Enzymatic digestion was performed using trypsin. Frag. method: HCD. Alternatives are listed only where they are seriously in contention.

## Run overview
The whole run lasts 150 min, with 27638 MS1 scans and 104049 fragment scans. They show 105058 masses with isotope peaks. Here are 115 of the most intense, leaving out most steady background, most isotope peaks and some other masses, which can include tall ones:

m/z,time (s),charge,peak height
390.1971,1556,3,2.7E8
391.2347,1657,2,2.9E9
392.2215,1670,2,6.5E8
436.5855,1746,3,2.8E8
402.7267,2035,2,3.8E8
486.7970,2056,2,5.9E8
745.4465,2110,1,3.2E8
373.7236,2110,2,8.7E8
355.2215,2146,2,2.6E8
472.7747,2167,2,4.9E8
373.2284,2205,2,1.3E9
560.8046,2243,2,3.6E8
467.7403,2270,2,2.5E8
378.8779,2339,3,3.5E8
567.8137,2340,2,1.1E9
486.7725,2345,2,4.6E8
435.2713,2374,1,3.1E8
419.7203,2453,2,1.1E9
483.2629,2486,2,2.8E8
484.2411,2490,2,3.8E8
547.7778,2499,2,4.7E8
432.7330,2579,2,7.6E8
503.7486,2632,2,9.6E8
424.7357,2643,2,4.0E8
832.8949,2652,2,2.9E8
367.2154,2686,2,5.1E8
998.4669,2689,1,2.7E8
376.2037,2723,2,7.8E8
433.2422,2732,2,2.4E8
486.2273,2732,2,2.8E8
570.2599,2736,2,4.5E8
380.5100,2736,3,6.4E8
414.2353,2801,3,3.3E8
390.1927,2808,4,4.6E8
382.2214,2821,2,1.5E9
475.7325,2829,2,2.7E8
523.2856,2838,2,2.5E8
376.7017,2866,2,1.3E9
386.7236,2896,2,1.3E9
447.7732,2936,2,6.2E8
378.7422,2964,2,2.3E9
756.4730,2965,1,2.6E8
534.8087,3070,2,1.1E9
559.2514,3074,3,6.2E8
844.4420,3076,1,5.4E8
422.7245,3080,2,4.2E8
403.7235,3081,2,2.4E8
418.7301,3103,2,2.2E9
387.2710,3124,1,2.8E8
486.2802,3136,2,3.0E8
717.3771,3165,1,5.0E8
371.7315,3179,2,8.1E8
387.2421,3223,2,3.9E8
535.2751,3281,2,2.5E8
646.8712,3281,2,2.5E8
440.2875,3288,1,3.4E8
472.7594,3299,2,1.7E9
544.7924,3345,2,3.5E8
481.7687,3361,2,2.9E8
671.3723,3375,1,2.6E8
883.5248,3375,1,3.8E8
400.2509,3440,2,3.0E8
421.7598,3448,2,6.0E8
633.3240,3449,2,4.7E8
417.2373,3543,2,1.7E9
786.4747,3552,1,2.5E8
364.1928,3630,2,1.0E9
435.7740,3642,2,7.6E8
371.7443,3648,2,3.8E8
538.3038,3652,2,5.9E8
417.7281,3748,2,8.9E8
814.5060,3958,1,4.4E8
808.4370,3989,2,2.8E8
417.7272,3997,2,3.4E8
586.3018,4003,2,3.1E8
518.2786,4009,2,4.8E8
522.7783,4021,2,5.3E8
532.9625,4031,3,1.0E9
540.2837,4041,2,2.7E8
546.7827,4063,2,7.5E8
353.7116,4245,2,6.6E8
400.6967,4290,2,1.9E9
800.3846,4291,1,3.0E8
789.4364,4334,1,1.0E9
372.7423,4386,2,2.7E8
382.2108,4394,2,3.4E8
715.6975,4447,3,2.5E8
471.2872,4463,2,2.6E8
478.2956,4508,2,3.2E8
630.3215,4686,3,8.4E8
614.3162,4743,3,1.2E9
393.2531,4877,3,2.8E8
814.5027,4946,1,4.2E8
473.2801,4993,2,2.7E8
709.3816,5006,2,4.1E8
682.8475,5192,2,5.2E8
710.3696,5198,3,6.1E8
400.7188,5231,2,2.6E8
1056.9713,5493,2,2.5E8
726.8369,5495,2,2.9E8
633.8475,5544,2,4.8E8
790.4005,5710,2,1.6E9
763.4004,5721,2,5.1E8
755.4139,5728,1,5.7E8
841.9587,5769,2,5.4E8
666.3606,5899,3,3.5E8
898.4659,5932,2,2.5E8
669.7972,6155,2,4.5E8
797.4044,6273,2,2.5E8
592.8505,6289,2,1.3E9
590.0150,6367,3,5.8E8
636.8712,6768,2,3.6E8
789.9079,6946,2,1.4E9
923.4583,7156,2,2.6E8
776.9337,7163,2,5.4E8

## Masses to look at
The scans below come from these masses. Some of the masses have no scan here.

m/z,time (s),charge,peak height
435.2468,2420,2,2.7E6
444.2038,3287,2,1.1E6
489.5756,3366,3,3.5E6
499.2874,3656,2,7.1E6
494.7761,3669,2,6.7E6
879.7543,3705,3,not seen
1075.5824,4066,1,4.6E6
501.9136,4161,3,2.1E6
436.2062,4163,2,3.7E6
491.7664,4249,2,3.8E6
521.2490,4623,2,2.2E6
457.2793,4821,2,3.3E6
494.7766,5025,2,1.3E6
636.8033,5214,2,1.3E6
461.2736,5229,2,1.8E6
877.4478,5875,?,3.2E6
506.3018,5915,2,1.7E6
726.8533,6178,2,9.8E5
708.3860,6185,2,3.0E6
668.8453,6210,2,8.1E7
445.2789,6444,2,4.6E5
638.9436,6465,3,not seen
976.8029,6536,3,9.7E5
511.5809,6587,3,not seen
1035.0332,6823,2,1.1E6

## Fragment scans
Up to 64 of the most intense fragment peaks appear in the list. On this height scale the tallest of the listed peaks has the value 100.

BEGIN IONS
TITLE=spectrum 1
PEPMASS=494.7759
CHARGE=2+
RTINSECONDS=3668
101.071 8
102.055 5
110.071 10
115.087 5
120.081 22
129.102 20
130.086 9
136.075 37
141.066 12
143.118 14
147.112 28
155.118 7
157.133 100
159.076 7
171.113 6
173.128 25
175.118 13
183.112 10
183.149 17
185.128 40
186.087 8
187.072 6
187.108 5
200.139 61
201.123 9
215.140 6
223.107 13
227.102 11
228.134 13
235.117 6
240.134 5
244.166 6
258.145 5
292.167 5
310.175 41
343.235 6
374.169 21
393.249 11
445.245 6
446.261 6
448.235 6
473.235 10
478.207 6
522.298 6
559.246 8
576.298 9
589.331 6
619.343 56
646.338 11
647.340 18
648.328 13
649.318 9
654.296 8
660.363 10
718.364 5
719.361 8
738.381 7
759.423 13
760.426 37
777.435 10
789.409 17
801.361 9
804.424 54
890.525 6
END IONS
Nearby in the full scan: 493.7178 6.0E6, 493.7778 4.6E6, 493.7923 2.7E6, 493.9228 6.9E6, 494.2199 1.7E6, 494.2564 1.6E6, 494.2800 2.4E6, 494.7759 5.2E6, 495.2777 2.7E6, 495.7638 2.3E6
Matches:
#1 AIGQPEFVK, almost certain
Interpreted peaks:
y1 147.11
y3 393.25
y5 619.34
y5 2+ 310.18
y7 804.42
b2 185.13
y1-H2O 129.10
y1-NH3 130.09
a2 157.13
internal PEF 374.17
internal PEFV 473.24
imm(Q) 101.07
imm(E) 102.06
imm(F) 120.08

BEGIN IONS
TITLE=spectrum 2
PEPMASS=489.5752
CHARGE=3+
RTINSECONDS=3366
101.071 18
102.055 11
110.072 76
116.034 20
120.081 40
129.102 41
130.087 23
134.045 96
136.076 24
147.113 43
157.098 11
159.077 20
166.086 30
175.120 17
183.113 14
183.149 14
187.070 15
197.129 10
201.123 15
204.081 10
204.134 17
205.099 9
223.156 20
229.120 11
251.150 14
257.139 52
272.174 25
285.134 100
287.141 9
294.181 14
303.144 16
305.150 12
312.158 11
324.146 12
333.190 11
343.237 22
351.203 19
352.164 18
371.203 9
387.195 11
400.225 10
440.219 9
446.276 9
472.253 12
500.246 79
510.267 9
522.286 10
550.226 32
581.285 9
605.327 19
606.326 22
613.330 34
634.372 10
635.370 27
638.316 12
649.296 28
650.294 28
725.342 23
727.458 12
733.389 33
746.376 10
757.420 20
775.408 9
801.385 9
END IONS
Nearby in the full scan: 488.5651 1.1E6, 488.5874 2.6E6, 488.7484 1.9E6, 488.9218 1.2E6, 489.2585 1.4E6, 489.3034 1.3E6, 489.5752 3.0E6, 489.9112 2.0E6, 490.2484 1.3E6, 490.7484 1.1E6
Matches:
#1 GEEHKPLLDASGVD, less likely
Interpreted peaks:
y1 134.05
b2 187.07
b9 2+ 510.27
y1-H2O 116.03
b7-H2O 2+ 387.20
a2 159.08
imm(E) 102.06
imm(H) 110.07

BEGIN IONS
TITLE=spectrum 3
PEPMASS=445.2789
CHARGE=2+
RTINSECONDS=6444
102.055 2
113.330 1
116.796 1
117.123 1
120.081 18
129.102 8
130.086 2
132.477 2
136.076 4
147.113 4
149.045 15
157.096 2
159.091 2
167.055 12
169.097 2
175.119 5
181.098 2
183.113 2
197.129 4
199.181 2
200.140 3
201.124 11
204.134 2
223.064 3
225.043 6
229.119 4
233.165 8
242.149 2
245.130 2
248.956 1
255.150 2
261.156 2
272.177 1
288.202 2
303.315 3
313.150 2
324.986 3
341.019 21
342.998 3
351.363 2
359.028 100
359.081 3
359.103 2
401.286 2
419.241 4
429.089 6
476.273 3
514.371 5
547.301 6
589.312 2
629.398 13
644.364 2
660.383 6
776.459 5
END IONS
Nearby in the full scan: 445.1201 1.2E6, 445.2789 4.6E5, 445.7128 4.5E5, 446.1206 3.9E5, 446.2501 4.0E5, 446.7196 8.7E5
Matches:
#1 LFDILIR, highly likely
Interpreted peaks:
y1 175.12
y2 288.20
y3 401.29
y4 514.37
y5 629.40
y6 776.46
b2 261.16
a2 233.17
imm(F) 120.08

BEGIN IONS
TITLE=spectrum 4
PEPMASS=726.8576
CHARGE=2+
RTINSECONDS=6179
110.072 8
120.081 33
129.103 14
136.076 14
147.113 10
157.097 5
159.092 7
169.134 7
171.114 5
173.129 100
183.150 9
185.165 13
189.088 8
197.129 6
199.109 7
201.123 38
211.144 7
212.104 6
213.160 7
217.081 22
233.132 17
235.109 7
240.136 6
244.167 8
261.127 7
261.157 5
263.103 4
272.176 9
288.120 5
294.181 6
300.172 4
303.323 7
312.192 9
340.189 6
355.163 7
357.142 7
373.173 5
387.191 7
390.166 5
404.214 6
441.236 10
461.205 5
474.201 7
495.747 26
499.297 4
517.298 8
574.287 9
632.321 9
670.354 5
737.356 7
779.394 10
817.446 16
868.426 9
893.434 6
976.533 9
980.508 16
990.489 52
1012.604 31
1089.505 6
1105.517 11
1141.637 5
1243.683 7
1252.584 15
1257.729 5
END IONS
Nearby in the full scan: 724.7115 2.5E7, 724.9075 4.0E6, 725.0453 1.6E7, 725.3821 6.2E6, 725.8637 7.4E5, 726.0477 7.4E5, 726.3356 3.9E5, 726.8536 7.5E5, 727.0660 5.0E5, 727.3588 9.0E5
Matches:
#1 SIFDPNFDLQEK, almost certain
Interpreted peaks:
y1 147.11
y3 404.21
y4 517.30
y5 632.32
y6 779.39
y7 893.43
y8 990.49
y8 2+ 495.75
y9 1105.52
y10 1252.58
b2 201.12
y1-H2O 129.10
y3-NH3 387.19
a2 173.13
internal PN 212.10
internal FD-CO 235.11
internal FD 263.10
internal FDPN 474.20
imm(F) 120.08

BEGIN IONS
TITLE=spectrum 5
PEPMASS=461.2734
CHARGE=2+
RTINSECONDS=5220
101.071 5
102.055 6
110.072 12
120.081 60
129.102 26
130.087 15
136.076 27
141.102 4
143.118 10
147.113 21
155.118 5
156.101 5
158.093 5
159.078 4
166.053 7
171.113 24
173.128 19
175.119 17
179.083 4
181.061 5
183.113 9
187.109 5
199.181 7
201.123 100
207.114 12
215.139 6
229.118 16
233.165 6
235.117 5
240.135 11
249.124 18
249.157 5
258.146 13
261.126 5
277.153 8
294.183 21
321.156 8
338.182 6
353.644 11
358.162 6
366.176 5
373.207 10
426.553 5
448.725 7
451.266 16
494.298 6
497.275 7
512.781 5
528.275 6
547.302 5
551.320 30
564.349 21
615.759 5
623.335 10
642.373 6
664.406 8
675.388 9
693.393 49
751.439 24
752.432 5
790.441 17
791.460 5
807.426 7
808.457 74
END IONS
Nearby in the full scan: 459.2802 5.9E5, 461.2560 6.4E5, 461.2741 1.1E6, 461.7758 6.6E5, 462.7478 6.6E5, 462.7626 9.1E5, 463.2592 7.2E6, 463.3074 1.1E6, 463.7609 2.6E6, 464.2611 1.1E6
Matches:
#1 IGSLGSIFK, almost certain
Interpreted peaks:
y1 147.11
y2 294.18
y4 494.30
y5 551.32
y6 664.41
y7 751.44
y8 808.46
b2 171.11
b3 258.15
y1-H2O 129.10
y1-NH3 130.09
y2-NH3 277.15
y8-H2O 790.44
b3-H2O 240.14
b6-H2O 497.28
a2 143.12
imm(F) 120.08

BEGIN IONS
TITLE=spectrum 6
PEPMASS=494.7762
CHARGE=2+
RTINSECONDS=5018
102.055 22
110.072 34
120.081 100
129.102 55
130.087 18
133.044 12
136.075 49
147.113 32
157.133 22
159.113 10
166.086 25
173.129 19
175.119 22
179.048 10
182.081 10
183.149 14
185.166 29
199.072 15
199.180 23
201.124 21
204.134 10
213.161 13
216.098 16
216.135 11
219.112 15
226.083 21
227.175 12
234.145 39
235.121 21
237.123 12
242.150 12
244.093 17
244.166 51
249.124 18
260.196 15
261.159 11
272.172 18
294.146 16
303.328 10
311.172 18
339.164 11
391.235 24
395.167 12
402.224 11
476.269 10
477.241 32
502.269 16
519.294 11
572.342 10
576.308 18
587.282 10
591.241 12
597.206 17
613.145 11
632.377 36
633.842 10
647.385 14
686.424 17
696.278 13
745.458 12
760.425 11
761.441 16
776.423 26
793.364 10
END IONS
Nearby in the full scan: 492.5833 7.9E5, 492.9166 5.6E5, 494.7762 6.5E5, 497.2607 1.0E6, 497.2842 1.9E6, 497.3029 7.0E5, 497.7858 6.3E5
Matches:
#1 ENILQFPK, almost certain
Interpreted peaks:
y1 147.11
y2 244.17
y3 391.24
y4 519.29
y5 632.38
y6 745.46
b2 244.09
y1-H2O 129.10
y1-NH3 130.09
y4-NH3 502.27
b2-H2O 226.08
b3-H2O 339.16
a1 102.06
a2 216.10
imm(F) 120.08

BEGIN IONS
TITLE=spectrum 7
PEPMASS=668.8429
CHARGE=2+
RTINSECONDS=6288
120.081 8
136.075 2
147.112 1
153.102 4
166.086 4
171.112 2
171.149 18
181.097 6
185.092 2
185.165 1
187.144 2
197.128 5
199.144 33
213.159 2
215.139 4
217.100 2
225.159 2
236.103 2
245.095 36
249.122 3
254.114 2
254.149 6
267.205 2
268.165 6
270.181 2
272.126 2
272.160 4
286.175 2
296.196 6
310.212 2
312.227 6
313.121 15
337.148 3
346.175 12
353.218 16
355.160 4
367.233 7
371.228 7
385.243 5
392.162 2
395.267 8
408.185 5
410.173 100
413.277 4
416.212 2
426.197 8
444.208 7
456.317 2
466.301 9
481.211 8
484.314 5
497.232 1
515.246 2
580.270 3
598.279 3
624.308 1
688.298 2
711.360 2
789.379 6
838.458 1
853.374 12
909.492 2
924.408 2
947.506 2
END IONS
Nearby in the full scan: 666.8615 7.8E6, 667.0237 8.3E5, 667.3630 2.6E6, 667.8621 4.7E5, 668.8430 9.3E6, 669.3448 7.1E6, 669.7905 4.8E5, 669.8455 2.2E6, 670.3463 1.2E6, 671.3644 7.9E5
Matches: unidentified

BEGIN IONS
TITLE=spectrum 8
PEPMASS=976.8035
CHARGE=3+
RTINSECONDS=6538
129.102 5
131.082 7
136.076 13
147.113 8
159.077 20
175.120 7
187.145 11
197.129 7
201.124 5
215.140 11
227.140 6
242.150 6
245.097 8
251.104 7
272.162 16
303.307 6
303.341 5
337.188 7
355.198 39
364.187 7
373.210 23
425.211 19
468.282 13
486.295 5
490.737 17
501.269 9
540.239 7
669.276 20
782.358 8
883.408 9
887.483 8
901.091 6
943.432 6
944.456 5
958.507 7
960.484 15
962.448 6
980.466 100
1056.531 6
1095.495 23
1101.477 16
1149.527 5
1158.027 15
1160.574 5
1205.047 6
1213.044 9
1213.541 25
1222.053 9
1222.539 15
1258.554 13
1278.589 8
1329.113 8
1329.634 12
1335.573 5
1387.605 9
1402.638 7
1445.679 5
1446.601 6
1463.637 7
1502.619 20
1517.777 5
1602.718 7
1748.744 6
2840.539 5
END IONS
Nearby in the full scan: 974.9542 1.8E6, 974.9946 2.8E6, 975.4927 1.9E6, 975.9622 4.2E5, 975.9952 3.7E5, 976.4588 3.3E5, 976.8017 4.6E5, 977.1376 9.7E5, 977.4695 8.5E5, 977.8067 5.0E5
Matches:
#1 SALTIQLTQSHFVDEYDPTIEDSYR, almost certain
Interpreted peaks:
y1 175.12
y3 425.21
y4 540.24
y5 669.28
y6 782.36
y7 883.41
y8 980.47
y8 2+ 490.74
y9 1095.50
y10 1258.55
y11 1387.61
y12 1502.62
y14 1748.74
y15 2+ 943.43
y18 2+ 1101.48
y19 2+ 1158.03
y20 2+ 1222.05
y21 2+ 1278.59
y22 2+ 1329.11
b2 159.08
b3 272.16
b4 373.21
b5 486.30
y8-H2O 962.45
y19-NH3 2+ 1149.53
y20-H2O 2+ 1213.04
y20-NH3 2+ 1213.54
b4-H2O 355.20
b5-H2O 468.28
a2 131.08
internal LT-CO 187.15
internal LT-H2O 197.13
internal LT 215.14
internal IQ 242.15
internal SY 251.10
imm(Y) 136.08

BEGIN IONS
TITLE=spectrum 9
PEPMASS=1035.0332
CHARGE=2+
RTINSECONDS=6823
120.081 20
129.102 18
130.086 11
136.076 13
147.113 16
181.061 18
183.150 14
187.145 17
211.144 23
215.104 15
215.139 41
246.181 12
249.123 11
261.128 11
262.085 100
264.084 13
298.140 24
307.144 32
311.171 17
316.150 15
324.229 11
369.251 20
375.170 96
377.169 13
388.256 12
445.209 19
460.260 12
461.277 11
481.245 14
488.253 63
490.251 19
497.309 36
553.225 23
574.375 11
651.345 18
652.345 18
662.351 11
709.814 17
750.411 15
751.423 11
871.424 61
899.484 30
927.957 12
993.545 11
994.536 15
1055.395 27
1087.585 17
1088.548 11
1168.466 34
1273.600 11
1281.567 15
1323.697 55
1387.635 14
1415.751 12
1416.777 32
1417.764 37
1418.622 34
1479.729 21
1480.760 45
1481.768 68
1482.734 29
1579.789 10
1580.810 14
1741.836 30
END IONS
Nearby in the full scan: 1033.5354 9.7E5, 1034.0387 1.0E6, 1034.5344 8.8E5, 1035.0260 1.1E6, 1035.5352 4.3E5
Matches:
#1 TLIPLIHLLSTSDNEDC(cam)K, highly likely
Interpreted peaks:
y1 147.11
y2 307.14
y9 1055.40
y10 1168.47
y11 1281.57
y12 1418.62
y12 2+ 709.81
y15 1741.84
y15 2+ 871.42
y16 2+ 927.96
b2 215.14
y1-H2O 129.10
y1-NH3 130.09
b14-NH3 2+ 751.42
a2 187.15
internal LIP 324.23
internal PLIHL 574.38

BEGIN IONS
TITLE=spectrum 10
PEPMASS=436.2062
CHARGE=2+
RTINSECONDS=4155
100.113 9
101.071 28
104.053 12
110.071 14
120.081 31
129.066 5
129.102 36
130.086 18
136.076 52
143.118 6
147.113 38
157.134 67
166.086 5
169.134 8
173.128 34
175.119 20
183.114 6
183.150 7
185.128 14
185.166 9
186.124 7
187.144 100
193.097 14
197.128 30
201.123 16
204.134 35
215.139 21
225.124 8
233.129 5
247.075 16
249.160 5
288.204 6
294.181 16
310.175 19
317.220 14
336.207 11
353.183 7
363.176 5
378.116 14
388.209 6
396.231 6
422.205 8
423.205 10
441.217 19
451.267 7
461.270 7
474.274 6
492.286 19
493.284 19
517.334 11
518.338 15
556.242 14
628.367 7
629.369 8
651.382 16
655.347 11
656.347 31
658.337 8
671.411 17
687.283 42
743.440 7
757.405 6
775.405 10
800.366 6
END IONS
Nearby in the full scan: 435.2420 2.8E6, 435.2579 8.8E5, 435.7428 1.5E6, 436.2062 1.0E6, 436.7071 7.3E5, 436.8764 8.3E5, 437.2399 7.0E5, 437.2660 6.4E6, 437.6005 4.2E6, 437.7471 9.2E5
Matches:
#1 ALMDMYK, almost certain
Interpreted peaks:
y1 147.11
y2 310.18
y3 441.22
y4 556.24
y5 687.28
y6 800.37
b2 185.13
y1-H2O 129.10
y1-NH3 130.09
y3-H2O 423.21
a2 157.13
internal MDM 378.12
imm(M) 104.05
imm(Y) 136.08

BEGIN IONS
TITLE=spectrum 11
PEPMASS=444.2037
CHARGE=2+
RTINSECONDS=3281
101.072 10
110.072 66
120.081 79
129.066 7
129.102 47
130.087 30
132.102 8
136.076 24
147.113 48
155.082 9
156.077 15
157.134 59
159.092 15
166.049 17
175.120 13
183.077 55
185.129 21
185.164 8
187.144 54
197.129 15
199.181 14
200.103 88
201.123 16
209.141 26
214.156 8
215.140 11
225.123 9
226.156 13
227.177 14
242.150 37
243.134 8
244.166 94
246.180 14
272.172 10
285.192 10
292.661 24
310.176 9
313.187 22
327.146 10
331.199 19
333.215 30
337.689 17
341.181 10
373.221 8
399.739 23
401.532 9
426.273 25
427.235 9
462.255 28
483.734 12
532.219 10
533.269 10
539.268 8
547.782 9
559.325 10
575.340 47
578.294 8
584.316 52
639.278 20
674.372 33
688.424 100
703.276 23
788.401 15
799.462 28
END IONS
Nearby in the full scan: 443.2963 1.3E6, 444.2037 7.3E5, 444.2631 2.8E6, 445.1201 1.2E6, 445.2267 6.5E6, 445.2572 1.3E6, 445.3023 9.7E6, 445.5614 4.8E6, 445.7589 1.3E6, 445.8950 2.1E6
Matches:
#1 ALMDM(ox)YK, less likely
#2 ALM(ox)DMYK, less likely
The fragments leave the site open.
Interpreted peaks (first sequence):
y1 147.11
y2 310.18
y5 703.28
b2 185.13
y1-H2O 129.10
y1-NH3 130.09
y5-CH4SO 639.28
a2 157.13
imm(Y) 136.08

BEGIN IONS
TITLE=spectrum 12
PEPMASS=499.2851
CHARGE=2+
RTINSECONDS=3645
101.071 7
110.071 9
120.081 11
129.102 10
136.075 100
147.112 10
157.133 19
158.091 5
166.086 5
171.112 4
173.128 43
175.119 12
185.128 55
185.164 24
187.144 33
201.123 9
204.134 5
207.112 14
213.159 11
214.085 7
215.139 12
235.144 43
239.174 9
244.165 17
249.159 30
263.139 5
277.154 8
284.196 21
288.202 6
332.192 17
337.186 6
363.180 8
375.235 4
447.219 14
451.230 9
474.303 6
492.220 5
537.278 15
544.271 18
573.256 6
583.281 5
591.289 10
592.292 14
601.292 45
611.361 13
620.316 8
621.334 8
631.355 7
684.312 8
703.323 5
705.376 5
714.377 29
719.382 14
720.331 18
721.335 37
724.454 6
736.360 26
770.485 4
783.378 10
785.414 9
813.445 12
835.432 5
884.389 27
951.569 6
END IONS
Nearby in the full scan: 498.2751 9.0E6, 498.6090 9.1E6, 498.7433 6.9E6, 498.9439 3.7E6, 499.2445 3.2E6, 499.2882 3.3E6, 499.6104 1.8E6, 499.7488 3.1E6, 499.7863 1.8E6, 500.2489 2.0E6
Matches: unidentified

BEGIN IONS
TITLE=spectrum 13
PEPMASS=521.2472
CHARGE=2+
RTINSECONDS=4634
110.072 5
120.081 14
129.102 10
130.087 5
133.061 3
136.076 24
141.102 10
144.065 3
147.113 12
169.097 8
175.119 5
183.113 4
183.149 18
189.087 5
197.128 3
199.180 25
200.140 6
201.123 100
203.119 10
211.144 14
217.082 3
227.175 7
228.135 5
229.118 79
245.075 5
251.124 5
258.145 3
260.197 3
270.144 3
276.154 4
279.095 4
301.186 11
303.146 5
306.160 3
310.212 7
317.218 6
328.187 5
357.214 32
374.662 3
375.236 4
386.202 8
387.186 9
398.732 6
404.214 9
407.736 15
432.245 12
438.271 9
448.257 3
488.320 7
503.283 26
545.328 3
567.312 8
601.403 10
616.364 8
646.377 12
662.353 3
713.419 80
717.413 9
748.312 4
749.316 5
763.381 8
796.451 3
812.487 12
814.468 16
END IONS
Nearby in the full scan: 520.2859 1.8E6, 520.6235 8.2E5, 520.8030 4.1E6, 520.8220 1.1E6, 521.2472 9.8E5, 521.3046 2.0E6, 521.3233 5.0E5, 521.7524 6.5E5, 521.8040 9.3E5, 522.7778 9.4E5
Matches:
#1 DTYDVFPGK, highly likely
Interpreted peaks:
y1 147.11
y3 301.19
y4 448.26
y6 662.35
b2 217.08
y1-H2O 129.10
y1-NH3 130.09
a2 189.09
imm(F) 120.08
imm(Y) 136.08

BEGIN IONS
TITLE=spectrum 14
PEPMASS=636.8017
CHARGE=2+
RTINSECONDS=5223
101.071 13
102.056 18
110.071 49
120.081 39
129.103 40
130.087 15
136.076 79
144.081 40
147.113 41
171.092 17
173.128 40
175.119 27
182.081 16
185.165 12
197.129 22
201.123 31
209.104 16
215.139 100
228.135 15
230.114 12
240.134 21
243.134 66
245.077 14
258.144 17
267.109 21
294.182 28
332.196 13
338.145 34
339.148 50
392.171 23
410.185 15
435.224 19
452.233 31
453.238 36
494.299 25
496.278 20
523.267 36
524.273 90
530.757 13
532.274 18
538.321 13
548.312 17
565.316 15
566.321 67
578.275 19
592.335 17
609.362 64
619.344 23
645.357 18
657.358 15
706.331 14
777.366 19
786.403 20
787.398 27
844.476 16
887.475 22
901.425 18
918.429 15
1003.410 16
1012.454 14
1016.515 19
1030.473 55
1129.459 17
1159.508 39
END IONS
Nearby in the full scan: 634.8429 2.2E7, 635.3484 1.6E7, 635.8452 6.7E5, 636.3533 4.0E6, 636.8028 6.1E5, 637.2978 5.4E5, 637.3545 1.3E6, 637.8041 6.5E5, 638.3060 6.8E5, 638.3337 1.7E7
Matches:
#1 IEEDEYSLFK, almost certain
Interpreted peaks:
y1 147.11
y2 294.18
y4 494.30
y5 657.36
y6 786.40
y7 901.43
y8 1030.47
y9 1159.51
b2 243.13
y1-H2O 129.10
y1-NH3 130.09
y8-H2O 1012.45
a2 215.14
imm(E) 102.06
imm(F) 120.08
imm(Y) 136.08

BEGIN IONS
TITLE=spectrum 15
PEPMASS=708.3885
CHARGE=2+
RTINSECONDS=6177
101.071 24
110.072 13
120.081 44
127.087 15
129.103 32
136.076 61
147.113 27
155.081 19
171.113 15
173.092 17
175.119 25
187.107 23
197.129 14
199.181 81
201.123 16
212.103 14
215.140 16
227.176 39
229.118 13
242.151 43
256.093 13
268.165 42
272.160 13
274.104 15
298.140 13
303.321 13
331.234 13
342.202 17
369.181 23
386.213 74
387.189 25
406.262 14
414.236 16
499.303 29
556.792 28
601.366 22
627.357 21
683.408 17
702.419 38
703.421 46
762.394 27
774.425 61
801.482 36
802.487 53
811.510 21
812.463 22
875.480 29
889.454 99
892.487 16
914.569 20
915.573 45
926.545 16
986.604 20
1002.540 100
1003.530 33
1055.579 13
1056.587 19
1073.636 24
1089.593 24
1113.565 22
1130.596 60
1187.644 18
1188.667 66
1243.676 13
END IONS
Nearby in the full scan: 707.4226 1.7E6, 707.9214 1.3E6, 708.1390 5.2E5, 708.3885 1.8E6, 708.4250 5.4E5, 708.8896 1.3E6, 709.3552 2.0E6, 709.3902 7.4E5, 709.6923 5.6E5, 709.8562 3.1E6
Matches:
#1 ATIQLDFQLPNR, almost certain
Interpreted peaks:
y1 175.12
y3 386.21
y4 499.30
y5 627.36
y6 774.43
y7 889.45
y8 1002.54
y9 1130.60
y10 1243.68
b2 173.09
b4 414.24
y9-NH3 1113.57
y9-H2O 2+ 556.79
b2-H2O 155.08
b3-H2O 268.17
imm(Q) 101.07
imm(F) 120.08

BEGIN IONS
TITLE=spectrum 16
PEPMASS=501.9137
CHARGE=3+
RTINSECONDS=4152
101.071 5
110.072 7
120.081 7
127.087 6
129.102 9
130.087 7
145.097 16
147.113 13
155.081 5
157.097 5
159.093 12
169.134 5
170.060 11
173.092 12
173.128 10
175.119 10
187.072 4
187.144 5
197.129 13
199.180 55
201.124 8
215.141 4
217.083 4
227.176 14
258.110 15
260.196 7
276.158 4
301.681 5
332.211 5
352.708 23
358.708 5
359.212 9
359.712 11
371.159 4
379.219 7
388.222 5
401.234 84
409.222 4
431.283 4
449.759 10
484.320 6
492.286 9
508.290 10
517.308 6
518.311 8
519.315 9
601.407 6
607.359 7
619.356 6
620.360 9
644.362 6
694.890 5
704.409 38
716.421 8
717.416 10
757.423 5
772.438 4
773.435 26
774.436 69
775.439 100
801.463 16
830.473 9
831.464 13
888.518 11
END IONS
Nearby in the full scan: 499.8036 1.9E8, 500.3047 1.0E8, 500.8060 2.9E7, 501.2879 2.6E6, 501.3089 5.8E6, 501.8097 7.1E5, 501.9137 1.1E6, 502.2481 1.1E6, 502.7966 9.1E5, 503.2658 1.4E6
Matches:
#1 WDADTC(cam)ELRPIK, about even
Interpreted peaks:
y1 147.11
y2 260.20
y1-H2O 129.10
y1-NH3 130.09
imm(W) 159.09

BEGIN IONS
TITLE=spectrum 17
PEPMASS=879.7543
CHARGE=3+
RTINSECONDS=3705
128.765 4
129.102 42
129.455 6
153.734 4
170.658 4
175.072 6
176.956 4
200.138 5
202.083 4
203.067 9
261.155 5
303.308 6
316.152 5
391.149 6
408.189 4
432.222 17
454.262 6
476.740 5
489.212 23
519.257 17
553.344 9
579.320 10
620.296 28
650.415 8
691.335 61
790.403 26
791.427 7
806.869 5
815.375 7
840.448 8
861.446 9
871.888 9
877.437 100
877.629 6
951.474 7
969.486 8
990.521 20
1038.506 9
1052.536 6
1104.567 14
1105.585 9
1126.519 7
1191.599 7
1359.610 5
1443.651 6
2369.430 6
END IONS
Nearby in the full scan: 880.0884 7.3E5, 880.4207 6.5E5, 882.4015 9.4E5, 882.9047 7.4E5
Matches:
#1 EEKPIGSVESSTDSSNISVATSGNNK, almost certain
Interpreted peaks:
y2 261.16
y4 432.22
y5 519.26
y6 620.30
y7 691.34
y8 790.40
y9 877.44
y10 990.52
y11 1104.57
y12 1191.60
b8 840.45
b9 969.49
b13 1359.61
y1-H2O 129.10
b5-H2O 579.32
b9-H2O 951.47
b9-NH3 2+ 476.74
b10-H2O 1038.51
b11-NH3 1126.52
b16-H2O 2+ 815.38
internal SS 175.07
internal SN 202.08
internal DS 203.07
internal SVE 316.15
internal SSTD 391.15

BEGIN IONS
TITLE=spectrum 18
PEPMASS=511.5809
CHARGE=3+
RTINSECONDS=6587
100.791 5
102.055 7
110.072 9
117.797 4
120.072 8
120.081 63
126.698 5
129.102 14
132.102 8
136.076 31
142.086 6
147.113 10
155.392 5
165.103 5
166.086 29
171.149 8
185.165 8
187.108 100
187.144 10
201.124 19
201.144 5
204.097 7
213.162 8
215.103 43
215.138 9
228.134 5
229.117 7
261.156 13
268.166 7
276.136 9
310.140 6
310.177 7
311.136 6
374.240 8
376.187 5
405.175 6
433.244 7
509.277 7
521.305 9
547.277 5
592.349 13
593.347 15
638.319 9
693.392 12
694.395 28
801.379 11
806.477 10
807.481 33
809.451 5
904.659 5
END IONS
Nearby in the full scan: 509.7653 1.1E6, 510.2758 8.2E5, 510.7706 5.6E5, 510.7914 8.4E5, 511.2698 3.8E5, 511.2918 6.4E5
Matches:
#1 DIFQEVYEAQYK, almost certain
Interpreted peaks:
y1 147.11
y2 310.18
y4 509.28
y5 638.32
y6 801.38
b2 229.12
b3 376.19
y1-H2O 129.10
a2 201.12
internal FQE 405.18
imm(E) 102.06
imm(F) 120.08
imm(Y) 136.08

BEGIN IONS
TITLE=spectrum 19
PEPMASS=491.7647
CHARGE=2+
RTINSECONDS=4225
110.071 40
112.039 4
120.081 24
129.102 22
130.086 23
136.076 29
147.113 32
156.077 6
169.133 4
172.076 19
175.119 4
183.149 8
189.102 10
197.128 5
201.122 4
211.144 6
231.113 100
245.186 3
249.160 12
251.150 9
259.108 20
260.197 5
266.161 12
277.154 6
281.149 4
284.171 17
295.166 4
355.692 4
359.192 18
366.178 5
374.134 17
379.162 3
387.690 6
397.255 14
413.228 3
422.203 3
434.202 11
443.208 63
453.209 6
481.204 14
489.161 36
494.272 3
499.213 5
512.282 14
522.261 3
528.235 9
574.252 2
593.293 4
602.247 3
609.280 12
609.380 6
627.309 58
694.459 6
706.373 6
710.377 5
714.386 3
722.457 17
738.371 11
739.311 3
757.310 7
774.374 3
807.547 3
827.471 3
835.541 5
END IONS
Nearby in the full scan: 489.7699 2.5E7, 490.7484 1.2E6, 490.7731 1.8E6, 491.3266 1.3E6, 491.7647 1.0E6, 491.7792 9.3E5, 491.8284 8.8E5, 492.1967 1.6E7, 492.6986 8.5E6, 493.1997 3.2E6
Matches:
#1 LYIAYPDK, almost certain
Interpreted peaks:
y1 147.11
y3 359.19
y5 593.29
y6 706.37
b2 277.15
y1-H2O 129.10
y1-NH3 130.09
a2 249.16
imm(Y) 136.08

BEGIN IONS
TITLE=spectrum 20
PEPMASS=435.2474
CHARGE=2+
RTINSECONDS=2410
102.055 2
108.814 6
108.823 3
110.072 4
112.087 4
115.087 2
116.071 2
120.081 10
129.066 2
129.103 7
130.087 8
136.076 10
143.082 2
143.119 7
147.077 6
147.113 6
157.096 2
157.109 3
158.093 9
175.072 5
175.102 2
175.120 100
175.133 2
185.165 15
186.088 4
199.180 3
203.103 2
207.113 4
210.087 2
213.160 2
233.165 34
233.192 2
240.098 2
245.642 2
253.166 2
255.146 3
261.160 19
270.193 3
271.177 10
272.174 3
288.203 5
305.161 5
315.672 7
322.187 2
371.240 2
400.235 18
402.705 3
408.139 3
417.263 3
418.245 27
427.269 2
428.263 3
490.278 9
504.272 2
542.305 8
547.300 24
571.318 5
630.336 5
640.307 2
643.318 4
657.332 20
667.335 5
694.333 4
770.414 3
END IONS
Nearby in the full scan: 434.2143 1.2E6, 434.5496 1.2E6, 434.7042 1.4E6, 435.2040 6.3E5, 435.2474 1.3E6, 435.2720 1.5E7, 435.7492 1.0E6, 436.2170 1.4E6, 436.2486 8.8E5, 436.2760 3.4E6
Matches:
#1 VIDNGVPR, almost certain
Interpreted peaks:
y1 175.12
y2 272.17
y3 371.24
y4 428.26
y5 542.31
y6 657.33
y7 770.41
b2 213.16
y1-H2O 157.11
y1-NH3 158.09
y2-NH3 255.15
y6-NH3 640.31
a2 185.17
imm(R-NH3) 112.09

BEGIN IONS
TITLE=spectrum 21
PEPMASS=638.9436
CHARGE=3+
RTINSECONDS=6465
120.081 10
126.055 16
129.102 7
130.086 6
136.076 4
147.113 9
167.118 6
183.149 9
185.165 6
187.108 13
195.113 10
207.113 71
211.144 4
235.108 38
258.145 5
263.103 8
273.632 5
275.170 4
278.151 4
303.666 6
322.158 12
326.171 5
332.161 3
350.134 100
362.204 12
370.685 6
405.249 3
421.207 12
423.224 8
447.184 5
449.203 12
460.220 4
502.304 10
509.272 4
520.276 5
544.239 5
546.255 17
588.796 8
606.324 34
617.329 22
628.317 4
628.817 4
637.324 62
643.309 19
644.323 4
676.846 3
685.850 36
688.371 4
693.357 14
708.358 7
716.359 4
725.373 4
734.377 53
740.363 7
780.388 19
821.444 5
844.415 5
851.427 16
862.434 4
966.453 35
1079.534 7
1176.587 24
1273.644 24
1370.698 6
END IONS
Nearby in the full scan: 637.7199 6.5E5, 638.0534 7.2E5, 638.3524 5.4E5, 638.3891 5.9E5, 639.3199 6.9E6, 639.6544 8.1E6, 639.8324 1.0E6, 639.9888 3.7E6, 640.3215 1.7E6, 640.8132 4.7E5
Matches: unassigned

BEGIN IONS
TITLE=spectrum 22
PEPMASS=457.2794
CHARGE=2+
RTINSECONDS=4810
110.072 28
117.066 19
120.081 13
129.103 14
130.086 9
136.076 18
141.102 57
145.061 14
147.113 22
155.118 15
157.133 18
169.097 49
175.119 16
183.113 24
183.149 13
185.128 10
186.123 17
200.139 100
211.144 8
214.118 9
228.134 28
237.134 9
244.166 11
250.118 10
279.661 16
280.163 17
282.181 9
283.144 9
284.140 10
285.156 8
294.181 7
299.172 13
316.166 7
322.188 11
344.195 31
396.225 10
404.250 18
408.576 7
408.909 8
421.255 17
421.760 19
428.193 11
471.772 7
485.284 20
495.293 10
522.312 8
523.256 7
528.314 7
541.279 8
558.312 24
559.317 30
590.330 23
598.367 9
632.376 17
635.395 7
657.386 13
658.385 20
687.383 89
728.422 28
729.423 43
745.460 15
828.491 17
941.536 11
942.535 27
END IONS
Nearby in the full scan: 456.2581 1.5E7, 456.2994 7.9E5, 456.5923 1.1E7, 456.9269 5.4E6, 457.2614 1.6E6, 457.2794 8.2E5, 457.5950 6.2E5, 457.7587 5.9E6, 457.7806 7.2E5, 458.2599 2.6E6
Matches:
#1 APIIQFPK, almost certain
Interpreted peaks:
y1 147.11
y2 244.17
y5 632.38
y6 745.46
y7 2+ 421.76
b2 169.10
b3 282.18
y1-H2O 129.10
y1-NH3 130.09
a2 141.10
imm(F) 120.08
Probably co-isolated: GSPAINVAVHVFR (3+, m/z 456.26): b2 145.06, y1 175.12, y2 322.19, y3 421.26, y4 558.31, y5 657.39, y6 728.42, y8 941.54

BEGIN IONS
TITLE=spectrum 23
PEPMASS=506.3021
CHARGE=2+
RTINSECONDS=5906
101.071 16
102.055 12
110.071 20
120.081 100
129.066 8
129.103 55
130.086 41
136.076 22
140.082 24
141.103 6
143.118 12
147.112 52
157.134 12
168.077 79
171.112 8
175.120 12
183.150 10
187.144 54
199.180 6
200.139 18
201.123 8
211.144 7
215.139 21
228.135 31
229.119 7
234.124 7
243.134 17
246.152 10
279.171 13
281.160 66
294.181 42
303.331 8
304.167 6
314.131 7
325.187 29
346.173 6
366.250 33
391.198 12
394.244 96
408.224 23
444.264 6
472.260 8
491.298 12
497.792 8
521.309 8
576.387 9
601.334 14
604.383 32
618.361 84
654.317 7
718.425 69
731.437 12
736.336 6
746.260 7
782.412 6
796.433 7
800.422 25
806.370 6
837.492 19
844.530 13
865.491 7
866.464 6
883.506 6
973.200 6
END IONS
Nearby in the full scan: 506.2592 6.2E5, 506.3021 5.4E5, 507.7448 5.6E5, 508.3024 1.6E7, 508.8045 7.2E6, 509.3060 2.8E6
Matches:
#1 KAYKQVFK, about even
Interpreted peaks:
y1 147.11
y2 294.18
y4 521.31
y7 883.51
b2 200.14
b4 491.30
b4 2+ 246.15
b6 718.43
b7 865.49
y1-H2O 129.10
y1-NH3 130.09
b3-NH3 346.17
prec-NH3 2+ 497.79
imm(Q) 101.07
imm(F) 120.08
imm(Y) 136.08

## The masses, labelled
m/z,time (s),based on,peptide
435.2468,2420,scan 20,VIDNGVPR
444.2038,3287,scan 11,ALMDM(ox)YK (only a guess)
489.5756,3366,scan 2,GEEHKPLLDASGVD (only a guess)
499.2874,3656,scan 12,no label
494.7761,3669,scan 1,AIGQPEFVK
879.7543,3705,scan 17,EEKPIGSVESSTDSSNISVATSGNNK
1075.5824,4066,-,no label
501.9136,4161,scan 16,WDADTC(cam)ELRPIK (uncertain)
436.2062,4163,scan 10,ALMDMYK
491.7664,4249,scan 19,LYIAYPDK
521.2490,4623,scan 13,DTYDVFPGK
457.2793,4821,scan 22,APIIQFPK
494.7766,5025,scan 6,ENILQFPK
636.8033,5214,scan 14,IEEDEYSLFK
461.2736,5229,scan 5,IGSLGSIFK
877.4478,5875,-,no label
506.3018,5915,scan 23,KAYKQVFK (uncertain)
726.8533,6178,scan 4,SIFDPNFDLQEK
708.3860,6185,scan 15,ATIQLDFQLPNR
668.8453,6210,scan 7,no label
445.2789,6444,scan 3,LFDILIR
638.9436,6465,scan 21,no label
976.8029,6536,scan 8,SALTIQLTQSHFVDEYDPTIEDSYR
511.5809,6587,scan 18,DIFQEVYEAQYK
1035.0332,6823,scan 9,TLIPLIHLLSTSDNEDC(cam)K